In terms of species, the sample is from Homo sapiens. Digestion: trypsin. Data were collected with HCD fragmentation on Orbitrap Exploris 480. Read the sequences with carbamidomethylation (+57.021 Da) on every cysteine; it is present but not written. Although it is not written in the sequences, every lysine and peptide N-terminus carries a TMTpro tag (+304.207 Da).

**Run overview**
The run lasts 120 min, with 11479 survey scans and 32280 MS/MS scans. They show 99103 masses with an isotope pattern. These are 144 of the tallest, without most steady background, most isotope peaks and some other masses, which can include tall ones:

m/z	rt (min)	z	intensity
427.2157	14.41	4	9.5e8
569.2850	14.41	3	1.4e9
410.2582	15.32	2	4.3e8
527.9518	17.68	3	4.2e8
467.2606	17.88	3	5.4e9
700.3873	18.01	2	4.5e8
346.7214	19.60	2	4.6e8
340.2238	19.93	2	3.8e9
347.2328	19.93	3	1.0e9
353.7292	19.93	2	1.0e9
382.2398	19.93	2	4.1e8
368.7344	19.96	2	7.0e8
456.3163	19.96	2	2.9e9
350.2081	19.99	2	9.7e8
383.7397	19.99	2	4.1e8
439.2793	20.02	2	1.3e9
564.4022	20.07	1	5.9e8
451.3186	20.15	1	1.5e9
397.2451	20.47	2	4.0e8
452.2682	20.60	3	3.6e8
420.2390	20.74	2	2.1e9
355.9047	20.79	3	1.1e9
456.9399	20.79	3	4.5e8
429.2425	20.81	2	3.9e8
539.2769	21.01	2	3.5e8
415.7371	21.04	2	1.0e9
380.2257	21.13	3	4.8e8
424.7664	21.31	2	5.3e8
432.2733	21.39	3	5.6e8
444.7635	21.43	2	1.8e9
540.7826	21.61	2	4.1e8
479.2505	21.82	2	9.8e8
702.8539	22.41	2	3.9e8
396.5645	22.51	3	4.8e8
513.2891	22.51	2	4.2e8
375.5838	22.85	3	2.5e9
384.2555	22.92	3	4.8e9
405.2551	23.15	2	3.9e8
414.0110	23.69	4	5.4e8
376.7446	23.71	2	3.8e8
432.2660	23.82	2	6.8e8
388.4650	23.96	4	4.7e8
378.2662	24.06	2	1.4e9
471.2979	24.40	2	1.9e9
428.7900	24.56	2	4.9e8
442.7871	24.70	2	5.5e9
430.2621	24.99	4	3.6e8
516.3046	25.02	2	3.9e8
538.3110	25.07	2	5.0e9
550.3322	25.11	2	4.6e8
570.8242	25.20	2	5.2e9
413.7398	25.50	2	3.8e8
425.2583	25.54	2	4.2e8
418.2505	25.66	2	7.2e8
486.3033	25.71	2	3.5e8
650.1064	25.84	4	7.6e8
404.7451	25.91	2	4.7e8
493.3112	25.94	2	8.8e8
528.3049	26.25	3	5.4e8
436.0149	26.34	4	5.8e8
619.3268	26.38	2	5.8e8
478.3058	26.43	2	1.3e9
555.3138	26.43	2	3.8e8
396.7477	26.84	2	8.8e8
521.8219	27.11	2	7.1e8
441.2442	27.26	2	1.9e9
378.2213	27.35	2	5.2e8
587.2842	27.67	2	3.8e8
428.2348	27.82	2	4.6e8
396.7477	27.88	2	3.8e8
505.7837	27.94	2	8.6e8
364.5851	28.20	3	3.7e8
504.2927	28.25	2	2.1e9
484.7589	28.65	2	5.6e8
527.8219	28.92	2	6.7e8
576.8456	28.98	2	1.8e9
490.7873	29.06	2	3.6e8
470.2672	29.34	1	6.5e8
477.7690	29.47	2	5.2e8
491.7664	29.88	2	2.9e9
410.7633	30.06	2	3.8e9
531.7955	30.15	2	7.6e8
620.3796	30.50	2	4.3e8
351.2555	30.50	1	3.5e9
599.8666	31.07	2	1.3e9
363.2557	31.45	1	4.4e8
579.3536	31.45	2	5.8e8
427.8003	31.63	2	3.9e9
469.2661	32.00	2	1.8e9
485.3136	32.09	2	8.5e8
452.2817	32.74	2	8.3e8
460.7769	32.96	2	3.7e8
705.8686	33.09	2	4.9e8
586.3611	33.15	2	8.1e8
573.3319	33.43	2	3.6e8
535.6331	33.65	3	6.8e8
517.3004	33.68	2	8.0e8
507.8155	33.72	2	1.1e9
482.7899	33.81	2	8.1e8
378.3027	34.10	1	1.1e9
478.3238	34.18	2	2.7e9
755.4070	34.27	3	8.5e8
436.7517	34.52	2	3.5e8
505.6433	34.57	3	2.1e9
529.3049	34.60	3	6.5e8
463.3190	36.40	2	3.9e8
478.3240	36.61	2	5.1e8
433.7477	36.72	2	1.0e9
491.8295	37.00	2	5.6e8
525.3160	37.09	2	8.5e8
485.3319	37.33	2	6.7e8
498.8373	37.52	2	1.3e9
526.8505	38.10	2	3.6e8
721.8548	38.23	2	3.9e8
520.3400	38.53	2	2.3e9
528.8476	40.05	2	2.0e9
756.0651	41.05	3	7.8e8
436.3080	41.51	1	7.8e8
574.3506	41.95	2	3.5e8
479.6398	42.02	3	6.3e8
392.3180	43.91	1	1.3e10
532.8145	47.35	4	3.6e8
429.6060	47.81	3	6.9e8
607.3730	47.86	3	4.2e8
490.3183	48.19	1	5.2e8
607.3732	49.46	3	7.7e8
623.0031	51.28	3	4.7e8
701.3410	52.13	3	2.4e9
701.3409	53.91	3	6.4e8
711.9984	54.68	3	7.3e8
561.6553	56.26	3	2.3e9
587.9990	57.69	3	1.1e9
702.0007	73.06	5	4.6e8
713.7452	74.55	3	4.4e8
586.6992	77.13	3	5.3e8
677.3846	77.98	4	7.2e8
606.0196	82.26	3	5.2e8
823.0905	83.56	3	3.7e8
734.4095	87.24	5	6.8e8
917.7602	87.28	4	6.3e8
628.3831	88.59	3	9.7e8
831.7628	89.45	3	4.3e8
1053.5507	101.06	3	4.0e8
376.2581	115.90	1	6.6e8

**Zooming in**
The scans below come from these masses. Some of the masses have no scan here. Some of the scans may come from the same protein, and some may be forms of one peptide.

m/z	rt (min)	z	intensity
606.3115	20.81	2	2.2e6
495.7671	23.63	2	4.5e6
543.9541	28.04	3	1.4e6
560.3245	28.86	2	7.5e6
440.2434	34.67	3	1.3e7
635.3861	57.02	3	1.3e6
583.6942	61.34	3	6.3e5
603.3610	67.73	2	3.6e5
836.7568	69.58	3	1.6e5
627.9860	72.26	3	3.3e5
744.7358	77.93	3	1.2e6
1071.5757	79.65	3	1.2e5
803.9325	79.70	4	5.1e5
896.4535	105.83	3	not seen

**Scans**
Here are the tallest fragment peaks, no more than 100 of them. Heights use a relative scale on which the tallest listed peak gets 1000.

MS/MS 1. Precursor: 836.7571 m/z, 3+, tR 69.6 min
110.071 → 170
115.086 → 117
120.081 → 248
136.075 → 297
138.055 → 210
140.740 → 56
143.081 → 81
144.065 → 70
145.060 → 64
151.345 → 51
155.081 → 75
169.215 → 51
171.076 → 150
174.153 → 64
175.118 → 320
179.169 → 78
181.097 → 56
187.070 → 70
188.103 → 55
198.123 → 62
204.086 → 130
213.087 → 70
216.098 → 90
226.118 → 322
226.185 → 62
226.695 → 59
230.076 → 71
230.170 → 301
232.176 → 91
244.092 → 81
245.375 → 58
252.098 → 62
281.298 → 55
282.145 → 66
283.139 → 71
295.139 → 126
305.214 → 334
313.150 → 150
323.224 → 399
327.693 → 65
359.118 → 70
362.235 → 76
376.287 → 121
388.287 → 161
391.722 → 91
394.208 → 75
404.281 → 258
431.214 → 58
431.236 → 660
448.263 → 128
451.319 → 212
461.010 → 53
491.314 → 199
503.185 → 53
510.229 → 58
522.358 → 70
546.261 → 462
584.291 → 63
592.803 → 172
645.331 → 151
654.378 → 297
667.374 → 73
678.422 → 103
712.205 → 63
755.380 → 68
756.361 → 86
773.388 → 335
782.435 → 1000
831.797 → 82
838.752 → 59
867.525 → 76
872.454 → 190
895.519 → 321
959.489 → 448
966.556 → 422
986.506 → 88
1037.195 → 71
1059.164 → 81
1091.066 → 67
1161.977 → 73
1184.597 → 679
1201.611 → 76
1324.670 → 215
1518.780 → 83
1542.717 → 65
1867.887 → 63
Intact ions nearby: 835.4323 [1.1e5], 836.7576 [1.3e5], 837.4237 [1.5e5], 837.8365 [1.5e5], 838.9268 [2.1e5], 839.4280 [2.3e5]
Potential peptides: {"VSYQLADGGEPQSVQVDGQAR": "99%"}
Peak labels: 782.435 b4+, 1184.597 y11+, 431.236 y4+, 546.261 y5+, 959.489 y9+, 966.556 b6+, 773.388 y7+, 305.214 cleaved tag, 226.118 internal PQ, 895.519 b5+, 175.118 y1+, 136.075 immonium Y, 654.378 b3+, 404.281 b1+, 1324.670 b10+, 491.314 b2+, 872.454 y8+, 592.803 y11++, 645.331 y6+, 313.150 internal PQS, 295.139 internal PQS-H2O, 376.287 a1+, 216.098 internal QS, 756.361 y7-NH3+, 244.092 internal ADG, 867.525 a5+, 230.076 internal DGG, 187.070 internal AD, 359.118 internal DGGE, 755.380 y7-H2O+, 1542.717 y15+, 584.291 y11-NH3++, 198.123 internal PQ-CO, 188.103 internal QS-CO

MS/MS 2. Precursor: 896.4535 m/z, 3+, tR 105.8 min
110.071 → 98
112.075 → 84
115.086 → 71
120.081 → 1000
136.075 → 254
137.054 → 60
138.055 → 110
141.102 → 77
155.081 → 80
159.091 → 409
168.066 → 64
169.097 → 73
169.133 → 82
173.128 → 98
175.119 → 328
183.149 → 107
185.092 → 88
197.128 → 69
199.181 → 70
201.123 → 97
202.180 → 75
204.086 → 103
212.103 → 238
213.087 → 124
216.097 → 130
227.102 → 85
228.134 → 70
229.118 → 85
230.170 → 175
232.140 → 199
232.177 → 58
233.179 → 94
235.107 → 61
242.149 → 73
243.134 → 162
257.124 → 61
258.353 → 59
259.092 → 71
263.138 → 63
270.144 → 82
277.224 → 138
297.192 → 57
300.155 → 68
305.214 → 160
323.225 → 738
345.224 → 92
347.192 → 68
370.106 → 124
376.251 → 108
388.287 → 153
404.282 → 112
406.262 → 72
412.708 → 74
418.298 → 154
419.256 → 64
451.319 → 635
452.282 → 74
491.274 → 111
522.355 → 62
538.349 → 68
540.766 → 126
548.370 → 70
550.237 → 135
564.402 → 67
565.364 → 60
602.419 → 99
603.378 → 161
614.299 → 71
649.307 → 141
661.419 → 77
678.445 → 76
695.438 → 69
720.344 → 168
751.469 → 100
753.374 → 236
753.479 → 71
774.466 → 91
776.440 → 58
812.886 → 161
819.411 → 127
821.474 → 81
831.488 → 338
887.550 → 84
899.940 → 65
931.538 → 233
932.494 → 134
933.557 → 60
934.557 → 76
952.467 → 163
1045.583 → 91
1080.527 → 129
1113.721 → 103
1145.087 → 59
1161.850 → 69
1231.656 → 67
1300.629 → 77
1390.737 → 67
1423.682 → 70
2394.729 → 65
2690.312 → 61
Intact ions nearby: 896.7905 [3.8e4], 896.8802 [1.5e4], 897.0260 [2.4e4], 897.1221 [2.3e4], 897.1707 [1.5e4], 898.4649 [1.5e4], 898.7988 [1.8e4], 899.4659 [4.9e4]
Potential peptides: {"AN[+0.9840]FDAQQFAGTWLLVAVGSACR": "98%"}
Peak labels: 120.081 immonium F, 159.091 immonium W, 175.119 y1+, 753.374 b4+, 720.344 y7+, 952.467 b6+, 305.214 cleaved tag, 649.307 y6+, 550.237 y5+, 932.494 y9+, 216.097 internal GSA, 1080.527 b7+, 819.411 y8+, 491.274 b2+, 376.251 b1+, 1045.583 y10+, 228.134 internal AVG, 1231.656 y11+

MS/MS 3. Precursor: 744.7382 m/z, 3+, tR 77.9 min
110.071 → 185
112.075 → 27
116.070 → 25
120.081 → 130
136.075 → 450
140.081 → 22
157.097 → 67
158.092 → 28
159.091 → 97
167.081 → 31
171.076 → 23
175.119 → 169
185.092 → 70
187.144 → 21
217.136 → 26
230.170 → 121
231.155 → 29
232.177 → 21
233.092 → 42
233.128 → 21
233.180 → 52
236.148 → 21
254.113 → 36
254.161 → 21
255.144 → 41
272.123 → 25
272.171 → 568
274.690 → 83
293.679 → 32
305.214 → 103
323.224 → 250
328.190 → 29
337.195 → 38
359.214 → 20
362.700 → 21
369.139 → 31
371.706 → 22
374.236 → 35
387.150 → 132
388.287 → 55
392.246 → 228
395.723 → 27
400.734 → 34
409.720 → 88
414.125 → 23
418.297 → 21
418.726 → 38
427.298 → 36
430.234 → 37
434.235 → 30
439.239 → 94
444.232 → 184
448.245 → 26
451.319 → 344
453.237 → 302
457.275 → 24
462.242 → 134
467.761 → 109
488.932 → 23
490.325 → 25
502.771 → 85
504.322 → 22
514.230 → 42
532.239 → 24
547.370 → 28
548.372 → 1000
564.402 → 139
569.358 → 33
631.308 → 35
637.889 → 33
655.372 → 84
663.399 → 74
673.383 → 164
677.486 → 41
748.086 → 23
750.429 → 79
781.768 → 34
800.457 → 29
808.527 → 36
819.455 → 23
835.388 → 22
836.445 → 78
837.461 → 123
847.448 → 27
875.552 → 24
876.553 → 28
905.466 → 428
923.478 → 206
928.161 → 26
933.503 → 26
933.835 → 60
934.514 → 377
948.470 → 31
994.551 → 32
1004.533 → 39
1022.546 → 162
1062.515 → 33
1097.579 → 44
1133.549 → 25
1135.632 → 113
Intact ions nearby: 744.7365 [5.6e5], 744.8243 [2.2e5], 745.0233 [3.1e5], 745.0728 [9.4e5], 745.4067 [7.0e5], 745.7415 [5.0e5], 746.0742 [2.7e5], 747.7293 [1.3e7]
Potential peptides: {"SPPSYSVLYPSSDPK": "99%"}
Peak labels: 548.372 y2+, 136.075 immonium Y, 905.466 b6-H2O+, 934.514 y6+, 451.319 y1+, 392.246 b1+, 923.478 b6+, 673.383 b4+, 1022.546 b7+, 387.150 internal PSSD, 837.461 y5+, 1135.632 b8+, 467.761 y6++, 305.214 cleaved tag, 655.372 y9++, 274.690 y2++, 750.429 y4+, 836.445 b5+, 663.399 y3+, 185.092 internal PS, 157.097 internal PS-CO, 1097.579 y7+, 1004.533 b7-H2O+, 254.113 internal PSS-H2O, 631.308 internal PPSYSV, 994.551 a7+, 167.081 internal PS-H2O, 272.123 internal PSS, 532.239 internal PPSYS, 819.455 y5-H2O+

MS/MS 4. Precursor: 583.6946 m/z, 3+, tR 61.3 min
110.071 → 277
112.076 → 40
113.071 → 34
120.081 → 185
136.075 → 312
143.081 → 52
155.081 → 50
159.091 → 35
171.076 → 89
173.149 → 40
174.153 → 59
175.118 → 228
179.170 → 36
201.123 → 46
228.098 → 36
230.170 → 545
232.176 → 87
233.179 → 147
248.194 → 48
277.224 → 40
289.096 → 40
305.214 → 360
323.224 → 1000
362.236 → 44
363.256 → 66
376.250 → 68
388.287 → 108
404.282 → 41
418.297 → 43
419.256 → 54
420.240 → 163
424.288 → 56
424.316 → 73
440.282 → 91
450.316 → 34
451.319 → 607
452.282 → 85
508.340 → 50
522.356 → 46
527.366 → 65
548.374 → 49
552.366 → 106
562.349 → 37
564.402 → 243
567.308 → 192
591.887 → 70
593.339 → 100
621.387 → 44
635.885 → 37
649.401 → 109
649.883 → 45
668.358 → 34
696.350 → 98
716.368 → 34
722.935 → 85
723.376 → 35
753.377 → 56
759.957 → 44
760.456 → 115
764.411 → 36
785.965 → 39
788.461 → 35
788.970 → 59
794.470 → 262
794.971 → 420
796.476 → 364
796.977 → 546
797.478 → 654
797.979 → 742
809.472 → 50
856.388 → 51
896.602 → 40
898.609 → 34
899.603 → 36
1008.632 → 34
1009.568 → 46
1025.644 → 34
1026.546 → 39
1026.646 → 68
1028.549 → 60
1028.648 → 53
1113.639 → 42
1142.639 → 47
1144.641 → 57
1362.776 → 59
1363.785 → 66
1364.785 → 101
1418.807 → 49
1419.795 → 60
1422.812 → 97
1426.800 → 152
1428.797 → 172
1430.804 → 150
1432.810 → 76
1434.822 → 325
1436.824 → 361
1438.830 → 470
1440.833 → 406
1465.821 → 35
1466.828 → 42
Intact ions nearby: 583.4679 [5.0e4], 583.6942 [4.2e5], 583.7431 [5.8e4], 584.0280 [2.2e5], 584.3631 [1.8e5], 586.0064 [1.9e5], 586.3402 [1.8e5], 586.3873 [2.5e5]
Potential peptides: {"FDEGKLK": "90%"}
Peak labels: 451.319 y1+, 305.214 cleaved tag, 564.402 y2+, 567.308 b2+, 120.081 immonium F, 649.401 y6++, 593.339 b5++, 696.350 b3+, 452.282 b1+, 591.887 y5++, 527.366 y4++, 424.288 a1+, 753.377 b4+, 649.883 b6++, 668.358 a3+

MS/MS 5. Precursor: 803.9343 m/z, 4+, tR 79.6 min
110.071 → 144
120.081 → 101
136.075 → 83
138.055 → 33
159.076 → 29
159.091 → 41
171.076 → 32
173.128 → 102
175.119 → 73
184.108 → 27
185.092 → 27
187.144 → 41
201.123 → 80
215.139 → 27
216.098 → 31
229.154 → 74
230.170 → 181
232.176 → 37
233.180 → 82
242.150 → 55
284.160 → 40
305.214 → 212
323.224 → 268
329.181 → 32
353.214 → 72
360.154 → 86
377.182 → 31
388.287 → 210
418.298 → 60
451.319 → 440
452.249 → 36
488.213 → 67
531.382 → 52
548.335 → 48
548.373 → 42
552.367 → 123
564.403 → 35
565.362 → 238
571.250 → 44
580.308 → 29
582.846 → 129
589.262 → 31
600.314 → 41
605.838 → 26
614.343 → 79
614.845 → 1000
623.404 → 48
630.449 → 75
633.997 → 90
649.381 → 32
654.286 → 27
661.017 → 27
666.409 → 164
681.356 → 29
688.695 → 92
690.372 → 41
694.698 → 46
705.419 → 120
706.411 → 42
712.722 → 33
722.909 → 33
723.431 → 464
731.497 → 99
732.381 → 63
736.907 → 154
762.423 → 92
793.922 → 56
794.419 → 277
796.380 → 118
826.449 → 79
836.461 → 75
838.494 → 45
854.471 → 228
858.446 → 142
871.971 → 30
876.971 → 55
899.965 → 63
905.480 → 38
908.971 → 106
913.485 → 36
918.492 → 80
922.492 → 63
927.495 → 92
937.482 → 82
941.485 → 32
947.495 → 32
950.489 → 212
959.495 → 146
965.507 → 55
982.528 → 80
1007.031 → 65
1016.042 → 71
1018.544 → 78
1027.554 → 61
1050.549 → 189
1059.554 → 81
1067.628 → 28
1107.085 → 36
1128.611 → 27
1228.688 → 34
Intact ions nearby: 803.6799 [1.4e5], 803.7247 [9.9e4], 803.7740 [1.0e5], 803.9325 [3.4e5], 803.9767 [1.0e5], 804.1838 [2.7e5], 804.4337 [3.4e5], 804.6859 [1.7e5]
Potential peptides: {"M[+15.9949]QTDKPFDQTTISLQMGTNK": "99%"}
Peak labels: 614.845 b5++, 723.431 y4+, 451.319 y1+, 794.419 b8++, 565.362 y2+, 854.471 y5+, 950.489 b11-H2O++, 305.214 cleaved tag, 1050.549 b13-H2O++, 666.409 y3+, 736.907 b7++, 959.495 b11++, 858.446 b9++, 705.419 y4-H2O+, 796.380 b4+, 908.971 b10++, 173.128 internal IS-CO, 120.081 immonium F, 360.154 internal PFD, 1059.554 b13++, 201.123 internal IS, 982.528 y6+, 836.461 y5-H2O+, 353.214 y4-H2O++, 1016.042 b12++, 488.213 internal PFDQ, 1007.031 b12-H2O++, 899.965 b10-H2O++, 732.381 b4-CH4SO+, 965.507 y6-NH3+, 242.150 internal LQ, 548.335 y2-NH3+, 706.411 y4-NH3+, 690.372 y10-NH3++, 187.144 internal TI-CO, 452.249 b1+, 1107.085 b14-H2O++, 1228.688 b5+, 329.181 internal SLQ, 649.381 y3-NH3+, 589.262 internal PFDQT, 216.098 internal TN, 681.356 b3+, 580.308 b2+, 159.076 internal GT, 215.139 internal TI, 605.838 b5-H2O++

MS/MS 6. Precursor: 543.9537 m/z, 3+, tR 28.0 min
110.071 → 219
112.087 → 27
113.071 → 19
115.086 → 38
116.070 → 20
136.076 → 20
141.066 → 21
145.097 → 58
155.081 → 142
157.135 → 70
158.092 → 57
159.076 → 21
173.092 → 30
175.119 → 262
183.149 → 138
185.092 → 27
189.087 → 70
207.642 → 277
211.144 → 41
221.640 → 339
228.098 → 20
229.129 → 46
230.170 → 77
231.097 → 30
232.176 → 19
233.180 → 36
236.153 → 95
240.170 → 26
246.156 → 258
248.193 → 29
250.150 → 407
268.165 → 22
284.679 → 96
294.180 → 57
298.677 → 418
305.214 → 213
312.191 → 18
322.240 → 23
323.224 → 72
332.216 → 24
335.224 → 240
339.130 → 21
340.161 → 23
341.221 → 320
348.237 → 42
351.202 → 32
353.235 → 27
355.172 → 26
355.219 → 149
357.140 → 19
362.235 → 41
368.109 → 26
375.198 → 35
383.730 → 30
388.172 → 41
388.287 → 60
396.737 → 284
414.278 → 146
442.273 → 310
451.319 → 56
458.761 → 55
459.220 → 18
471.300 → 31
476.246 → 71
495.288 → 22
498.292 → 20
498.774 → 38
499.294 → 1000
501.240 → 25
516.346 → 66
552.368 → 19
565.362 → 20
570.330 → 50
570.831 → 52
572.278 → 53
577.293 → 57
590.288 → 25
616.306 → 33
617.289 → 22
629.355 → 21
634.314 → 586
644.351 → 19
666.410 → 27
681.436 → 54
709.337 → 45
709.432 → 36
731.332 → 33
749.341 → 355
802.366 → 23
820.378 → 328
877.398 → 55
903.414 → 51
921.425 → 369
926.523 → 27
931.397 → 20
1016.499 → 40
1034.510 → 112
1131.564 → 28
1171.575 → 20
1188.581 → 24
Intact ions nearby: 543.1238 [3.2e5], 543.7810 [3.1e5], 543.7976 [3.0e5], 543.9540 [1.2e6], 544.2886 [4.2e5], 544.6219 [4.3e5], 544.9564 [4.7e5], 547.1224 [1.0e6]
Potential peptides: {"HGPLTADGTTEAR": "99%"}
Peak labels: 499.294 b2+, 634.314 y6+, 298.677 b3++, 250.150 b2++, 921.425 y9+, 749.341 y7+, 221.640 b1++, 820.378 y8+, 442.273 b1+, 396.737 b5-H2O++, 175.119 y1+, 246.156 y2+, 110.071 immonium H, 305.214 cleaved tag, 355.219 b4++, 414.278 a1+, 155.081 internal GP, 183.149 internal PL-CO, 1034.510 y10+, 476.246 y4+, 145.097 internal TA-CO, 158.092 y1-NH3+, 294.180 internal PLT-H2O, 577.293 y5+, 681.436 a4+, 903.414 y9-H2O+, 229.129 y2-NH3+, 211.144 internal PL, 1016.499 y10-H2O+, 498.774 b7++, 709.432 b4+, 375.198 y3+, 616.306 y6-H2O+, 731.332 y7-H2O+, 471.300 a2+, 231.097 internal TE, 173.092 internal TA, 1131.564 y11+, 112.087 immonium R-NH3, 1188.581 y12+, 802.366 y8-H2O+, 268.165 internal GPL, 617.289 y6-NH3+, 141.066 internal GT-H2O, 159.076 internal GT, 459.220 y4-NH3+, 312.191 internal PLT

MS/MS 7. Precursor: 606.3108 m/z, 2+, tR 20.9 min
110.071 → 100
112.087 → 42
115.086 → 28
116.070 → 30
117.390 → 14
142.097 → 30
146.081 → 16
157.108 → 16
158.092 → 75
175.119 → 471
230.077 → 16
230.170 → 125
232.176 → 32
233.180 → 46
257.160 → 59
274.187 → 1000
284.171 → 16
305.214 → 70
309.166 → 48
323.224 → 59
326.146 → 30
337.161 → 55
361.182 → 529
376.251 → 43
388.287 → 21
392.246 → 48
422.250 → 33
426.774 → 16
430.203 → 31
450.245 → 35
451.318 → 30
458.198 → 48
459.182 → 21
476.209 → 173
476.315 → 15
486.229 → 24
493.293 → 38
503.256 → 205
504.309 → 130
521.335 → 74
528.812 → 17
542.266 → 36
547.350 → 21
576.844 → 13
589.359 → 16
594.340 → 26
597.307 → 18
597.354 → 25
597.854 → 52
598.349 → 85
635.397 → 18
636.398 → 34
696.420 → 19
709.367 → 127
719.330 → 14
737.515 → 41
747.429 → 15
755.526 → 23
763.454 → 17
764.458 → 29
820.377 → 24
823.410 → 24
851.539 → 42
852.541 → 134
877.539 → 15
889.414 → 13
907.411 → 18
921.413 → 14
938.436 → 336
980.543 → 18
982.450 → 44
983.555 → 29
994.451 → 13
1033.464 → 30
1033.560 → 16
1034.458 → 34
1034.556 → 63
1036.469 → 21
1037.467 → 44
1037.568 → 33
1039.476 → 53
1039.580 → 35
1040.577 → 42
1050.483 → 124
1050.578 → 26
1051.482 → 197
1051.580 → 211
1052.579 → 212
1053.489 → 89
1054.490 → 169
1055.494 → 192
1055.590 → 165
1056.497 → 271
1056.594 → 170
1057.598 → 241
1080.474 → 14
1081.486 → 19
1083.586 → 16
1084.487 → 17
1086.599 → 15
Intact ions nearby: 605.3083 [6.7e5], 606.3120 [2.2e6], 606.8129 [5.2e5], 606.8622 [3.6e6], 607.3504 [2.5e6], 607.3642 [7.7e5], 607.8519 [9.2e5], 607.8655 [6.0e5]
Potential peptides: {"STTDNDVR": "99%"}
Peak labels: 274.187 y2+, 175.119 y1+, 938.436 b6+, 503.256 y4+, 709.367 b4+, 158.092 y1-NH3+, 305.214 cleaved tag, 257.160 y2-NH3+, 392.246 b1+, 112.087 immonium R-NH3, 493.293 b2+, 594.340 b3+, 823.410 b5+, 486.229 y4-NH3+, 820.377 y7+, 597.307 prec-H2O++, 157.108 y1-H2O+, 719.330 y6+, 921.413 b6-NH3+

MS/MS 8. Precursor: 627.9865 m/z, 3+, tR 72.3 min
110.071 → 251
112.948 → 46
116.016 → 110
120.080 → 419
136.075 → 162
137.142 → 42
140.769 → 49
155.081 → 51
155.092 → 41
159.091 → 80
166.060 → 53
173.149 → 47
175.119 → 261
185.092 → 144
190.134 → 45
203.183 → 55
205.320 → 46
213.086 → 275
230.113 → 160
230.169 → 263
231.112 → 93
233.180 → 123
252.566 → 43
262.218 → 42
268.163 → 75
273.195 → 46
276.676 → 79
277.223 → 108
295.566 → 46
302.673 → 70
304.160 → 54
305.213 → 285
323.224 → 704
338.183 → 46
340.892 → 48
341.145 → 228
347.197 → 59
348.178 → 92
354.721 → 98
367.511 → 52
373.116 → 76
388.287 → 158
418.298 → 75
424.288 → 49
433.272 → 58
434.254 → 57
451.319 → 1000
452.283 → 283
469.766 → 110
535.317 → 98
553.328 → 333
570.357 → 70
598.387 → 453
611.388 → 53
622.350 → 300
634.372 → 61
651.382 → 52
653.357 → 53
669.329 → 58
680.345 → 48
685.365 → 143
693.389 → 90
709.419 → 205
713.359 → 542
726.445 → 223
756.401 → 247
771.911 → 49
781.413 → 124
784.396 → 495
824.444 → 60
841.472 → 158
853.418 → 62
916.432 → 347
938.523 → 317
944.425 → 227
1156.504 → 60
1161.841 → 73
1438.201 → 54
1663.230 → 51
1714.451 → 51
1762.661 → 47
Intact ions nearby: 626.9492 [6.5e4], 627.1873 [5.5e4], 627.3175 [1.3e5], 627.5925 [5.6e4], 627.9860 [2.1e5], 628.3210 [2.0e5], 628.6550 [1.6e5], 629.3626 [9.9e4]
Potential peptides: {"FTCACPDQFK": "99%"}
Peak labels: 451.319 y1+, 713.359 b3+, 784.396 b4+, 598.387 y2+, 120.080 immonium F, 916.432 a5+, 553.328 b2+, 938.523 y5+, 305.213 cleaved tag, 452.283 b1+, 213.086 internal PD, 756.401 a4+, 341.145 internal PDQ, 944.425 b5+, 726.445 y3+, 709.419 y3-NH3+, 841.472 y4+, 185.092 internal PD-CO, 685.365 a3+, 469.766 y5++, 535.317 b2-H2O+, 373.116 internal CPD, 1156.504 b7+, 824.444 y4-NH3+, 424.288 a1+

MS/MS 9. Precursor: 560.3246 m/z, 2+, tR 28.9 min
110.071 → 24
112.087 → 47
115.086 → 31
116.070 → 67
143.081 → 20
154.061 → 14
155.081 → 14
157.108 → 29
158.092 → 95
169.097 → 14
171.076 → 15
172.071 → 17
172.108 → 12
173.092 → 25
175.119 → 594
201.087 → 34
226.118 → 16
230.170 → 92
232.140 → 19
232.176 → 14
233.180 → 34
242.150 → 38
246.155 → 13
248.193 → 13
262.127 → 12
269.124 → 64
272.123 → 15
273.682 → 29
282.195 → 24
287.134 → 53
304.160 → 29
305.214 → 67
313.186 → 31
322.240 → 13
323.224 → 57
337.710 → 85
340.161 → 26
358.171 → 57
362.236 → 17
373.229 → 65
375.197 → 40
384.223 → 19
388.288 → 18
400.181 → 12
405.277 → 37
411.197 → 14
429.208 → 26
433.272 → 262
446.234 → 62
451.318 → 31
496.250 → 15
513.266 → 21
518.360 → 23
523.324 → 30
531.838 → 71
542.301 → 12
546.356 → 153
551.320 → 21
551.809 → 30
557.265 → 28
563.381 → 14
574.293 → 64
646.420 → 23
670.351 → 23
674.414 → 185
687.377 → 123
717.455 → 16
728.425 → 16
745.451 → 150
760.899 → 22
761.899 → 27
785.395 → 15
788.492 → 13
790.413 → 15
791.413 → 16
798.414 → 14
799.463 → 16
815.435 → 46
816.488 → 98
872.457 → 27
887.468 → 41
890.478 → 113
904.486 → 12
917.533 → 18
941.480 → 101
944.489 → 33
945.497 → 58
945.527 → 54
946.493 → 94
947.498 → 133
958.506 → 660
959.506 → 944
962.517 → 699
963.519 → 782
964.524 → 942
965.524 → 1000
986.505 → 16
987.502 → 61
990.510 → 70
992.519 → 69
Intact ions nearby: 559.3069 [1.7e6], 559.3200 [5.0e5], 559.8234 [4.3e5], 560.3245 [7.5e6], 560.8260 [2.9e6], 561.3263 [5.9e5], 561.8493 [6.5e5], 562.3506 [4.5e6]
Potential peptides: {"QLQAAER": "99%"}
Peak labels: 175.119 y1+, 433.272 b1+, 674.414 b3+, 546.356 b2+, 745.451 b4+, 687.377 y6+, 816.488 b5+, 158.092 y1-NH3+, 305.214 cleaved tag, 574.293 y5+, 446.234 y4+, 358.171 y3-NH3+, 945.527 b6+, 287.134 y2-NH3+, 112.087 immonium R-NH3, 375.197 y3+, 405.277 a1+, 313.186 internal LQA, 551.809 prec-NH3++, 157.108 y1-H2O+, 304.160 y2+, 557.265 y5-NH3+, 429.208 y4-NH3+, 646.420 a3+, 518.360 a2+, 670.351 y6-NH3+, 551.320 prec-H2O++, 384.223 internal LQAA, 917.533 a6+, 799.463 b5-NH3+, 717.455 a4+, 728.425 b4-NH3+, 272.123 internal AAE, 788.492 a5+, 400.181 internal QAAE

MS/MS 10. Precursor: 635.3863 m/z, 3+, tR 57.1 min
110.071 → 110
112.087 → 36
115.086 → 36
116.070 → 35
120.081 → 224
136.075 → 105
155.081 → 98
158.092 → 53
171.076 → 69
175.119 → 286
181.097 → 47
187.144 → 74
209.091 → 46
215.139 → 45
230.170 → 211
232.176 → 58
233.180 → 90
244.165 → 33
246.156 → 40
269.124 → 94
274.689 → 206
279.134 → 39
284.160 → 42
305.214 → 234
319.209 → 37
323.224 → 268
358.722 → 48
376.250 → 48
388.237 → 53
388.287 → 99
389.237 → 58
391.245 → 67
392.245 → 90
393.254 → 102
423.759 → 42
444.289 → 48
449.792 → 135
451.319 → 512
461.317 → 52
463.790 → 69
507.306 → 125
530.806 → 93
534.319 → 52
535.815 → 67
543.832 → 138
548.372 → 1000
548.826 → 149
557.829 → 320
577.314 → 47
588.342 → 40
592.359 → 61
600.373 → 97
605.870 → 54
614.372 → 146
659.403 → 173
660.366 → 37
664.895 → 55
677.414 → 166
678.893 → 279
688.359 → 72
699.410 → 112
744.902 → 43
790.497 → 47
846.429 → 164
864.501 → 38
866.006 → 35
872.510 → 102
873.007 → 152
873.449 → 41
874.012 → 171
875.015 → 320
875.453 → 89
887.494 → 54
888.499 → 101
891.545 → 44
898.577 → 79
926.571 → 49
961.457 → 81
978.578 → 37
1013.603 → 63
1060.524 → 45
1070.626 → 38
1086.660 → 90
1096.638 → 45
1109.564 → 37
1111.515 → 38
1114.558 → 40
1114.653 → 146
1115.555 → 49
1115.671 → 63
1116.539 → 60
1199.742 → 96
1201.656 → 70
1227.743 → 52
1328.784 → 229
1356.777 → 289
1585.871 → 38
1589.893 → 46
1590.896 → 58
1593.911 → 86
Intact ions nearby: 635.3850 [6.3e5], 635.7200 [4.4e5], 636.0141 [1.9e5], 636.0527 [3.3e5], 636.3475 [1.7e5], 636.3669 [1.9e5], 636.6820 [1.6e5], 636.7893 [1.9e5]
Potential peptides: {"RPASPISTIQ[+0.9840]PK": "99%"}
Peak labels: 548.372 y2+, 451.319 y1+, 557.829 b8++, 1356.777 b10+, 678.893 b10++, 305.214 cleaved tag, 1328.784 a10+, 274.689 y2++, 659.403 y3-H2O+, 677.414 y3+, 548.826 b8-H2O++, 1114.653 b8+, 614.372 b9++, 507.306 b7++, 699.410 b4-NH3+, 1199.742 a9+, 1086.660 a8+, 898.577 a6+, 187.144 internal TI-CO, 463.790 b6++, 1013.603 b7+, 664.895 y10-H2O++, 1227.743 b9+, 461.317 b1+, 926.571 b6+, 358.722 b4++, 790.497 y4+, 1096.638 b8-H2O+, 215.139 internal TI, 891.545 y5+, 978.578 y6+, 112.087 immonium R-NH3

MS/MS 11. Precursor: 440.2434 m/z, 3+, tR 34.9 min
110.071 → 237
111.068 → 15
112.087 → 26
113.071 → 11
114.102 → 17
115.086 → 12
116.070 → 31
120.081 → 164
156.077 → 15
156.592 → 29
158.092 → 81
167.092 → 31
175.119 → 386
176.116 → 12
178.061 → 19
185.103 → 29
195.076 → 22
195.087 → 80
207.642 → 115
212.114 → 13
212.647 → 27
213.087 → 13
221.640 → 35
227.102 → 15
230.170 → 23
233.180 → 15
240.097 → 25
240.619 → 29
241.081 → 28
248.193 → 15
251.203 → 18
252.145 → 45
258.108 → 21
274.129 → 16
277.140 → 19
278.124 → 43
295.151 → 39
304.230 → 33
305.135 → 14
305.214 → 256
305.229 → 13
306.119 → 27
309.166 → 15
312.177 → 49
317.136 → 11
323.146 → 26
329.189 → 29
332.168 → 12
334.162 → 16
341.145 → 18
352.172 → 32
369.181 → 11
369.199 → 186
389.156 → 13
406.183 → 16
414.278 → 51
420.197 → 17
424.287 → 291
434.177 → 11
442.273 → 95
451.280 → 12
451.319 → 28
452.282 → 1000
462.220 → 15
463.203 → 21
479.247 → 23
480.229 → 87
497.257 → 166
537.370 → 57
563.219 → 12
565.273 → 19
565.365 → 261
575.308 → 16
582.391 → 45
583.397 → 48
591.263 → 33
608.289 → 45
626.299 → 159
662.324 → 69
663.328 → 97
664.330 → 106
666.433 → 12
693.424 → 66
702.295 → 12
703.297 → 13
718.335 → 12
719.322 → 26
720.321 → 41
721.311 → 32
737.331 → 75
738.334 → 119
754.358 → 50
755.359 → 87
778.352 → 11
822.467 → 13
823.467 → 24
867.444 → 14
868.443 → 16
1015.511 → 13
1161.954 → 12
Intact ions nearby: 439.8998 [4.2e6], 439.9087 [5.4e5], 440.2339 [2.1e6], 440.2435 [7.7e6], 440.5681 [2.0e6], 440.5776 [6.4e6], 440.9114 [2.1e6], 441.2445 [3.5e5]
Potential peptides: {"FLQEQGHR": "99%"}
Peak labels: 452.282 b1+, 175.119 y1+, 424.287 a1+, 565.365 b2+, 305.214 cleaved tag, 110.071 immonium H, 369.199 y3+, 497.257 y4+, 120.081 immonium F, 626.299 y5+, 480.229 y4-NH3+, 158.092 y1-NH3+, 195.087 internal GH, 737.331 y6-NH3+, 693.424 b3+, 537.370 a2+, 754.358 y6+, 312.177 y2+, 608.289 y5-H2O+, 295.151 y2-NH3+, 352.172 y3-NH3+, 167.092 internal GH-CO, 240.619 y4-NH3++, 185.103 y3++, 156.592 y2++, 112.087 immonium R-NH3, 323.146 internal QGH, 240.097 internal QE-H2O, 479.247 y4-H2O+, 258.108 internal QE, 867.444 y7+, 822.467 b4+

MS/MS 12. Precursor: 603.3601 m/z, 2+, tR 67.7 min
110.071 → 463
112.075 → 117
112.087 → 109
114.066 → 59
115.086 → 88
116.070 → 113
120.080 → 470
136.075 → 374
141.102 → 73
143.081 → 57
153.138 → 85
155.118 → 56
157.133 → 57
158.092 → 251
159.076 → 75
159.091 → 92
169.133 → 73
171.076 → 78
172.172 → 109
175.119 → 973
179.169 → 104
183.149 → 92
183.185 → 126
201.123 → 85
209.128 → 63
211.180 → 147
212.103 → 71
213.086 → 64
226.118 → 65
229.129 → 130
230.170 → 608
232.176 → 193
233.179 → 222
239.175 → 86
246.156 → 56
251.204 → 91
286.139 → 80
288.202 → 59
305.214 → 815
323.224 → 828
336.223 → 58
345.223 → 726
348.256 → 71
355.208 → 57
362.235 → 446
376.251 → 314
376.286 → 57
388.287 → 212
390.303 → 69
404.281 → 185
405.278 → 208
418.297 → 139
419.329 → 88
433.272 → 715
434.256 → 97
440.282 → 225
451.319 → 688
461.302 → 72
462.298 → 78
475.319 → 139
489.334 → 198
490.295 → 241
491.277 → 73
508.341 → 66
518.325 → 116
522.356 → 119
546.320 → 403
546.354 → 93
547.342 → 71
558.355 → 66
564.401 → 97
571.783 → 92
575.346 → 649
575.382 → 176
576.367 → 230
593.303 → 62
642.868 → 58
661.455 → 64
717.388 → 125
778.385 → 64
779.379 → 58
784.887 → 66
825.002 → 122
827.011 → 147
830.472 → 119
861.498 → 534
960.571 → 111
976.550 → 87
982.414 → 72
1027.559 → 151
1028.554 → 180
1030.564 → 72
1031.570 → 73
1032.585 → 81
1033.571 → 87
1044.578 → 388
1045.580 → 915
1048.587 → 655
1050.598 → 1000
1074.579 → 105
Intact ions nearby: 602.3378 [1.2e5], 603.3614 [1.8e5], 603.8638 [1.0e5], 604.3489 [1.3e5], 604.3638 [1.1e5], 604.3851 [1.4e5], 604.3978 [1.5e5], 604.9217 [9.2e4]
Potential peptides: {"ALSLGDVAR": "98%"}
Peak labels: 175.119 y1+, 305.214 cleaved tag, 345.223 y3+, 861.498 b6+, 376.251 b1+, 158.092 y1-NH3+, 576.367 b3+, 489.334 b2+, 229.129 y2-NH3+, 717.388 y7+, 830.472 y8+, 960.571 b7+, 112.087 immonium R-NH3, 348.256 a1+, 558.355 b3-H2O+, 246.156 y2+

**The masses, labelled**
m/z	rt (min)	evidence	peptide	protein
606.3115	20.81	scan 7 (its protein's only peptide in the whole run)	STTDNDVR	RAI14 (rests on one peptide)
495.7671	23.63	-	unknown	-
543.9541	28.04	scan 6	HGPLTADGTTEAR	TNXB
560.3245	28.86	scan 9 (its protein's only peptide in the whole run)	QLQAAER	LAMA4 (rests on one peptide)
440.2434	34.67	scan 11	FLQEQGHR	C8G
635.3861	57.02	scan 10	RPASPISTIQ[+0.9840]PK	C8G
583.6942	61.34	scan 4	FDEGKLK	CNN3
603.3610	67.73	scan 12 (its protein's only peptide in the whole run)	ALSLGDVAR	DOP1B (rests on one peptide)
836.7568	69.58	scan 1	VSYQLADGGEPQSVQVDGQAR	TNXB
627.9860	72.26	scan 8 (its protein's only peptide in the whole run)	FTCACPDQFK	HABP2 (rests on one peptide)
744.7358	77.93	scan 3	SPPSYSVLYPSSDPK	SYNPO (or a close relative)
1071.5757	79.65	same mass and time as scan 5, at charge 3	M[+15.9949]QTDKPFDQTTISLQMGTNK	CNN3
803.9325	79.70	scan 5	M[+15.9949]QTDKPFDQTTISLQMGTNK	CNN3
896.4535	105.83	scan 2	AN[+0.9840]FDAQQFAGTWLLVAVGSACR	C8G

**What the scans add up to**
- Scans 1 and 6: 2 peptides of Tenascin-X (TNXB, P22105). These scans cover residues 1750-1762 and 3788-3808 of its 4244 residues.
- Scans 2, 10 and 11: 3 peptides of Complement component C8 gamma chain (C8G, P07360). These scans cover residues 28-69 of its 202 residues.
- Scans 4 and 5: 2 peptides of Calponin-3 (CNN3, Q15417). These scans cover residues 152-158 and 193-212 of its 329 residues.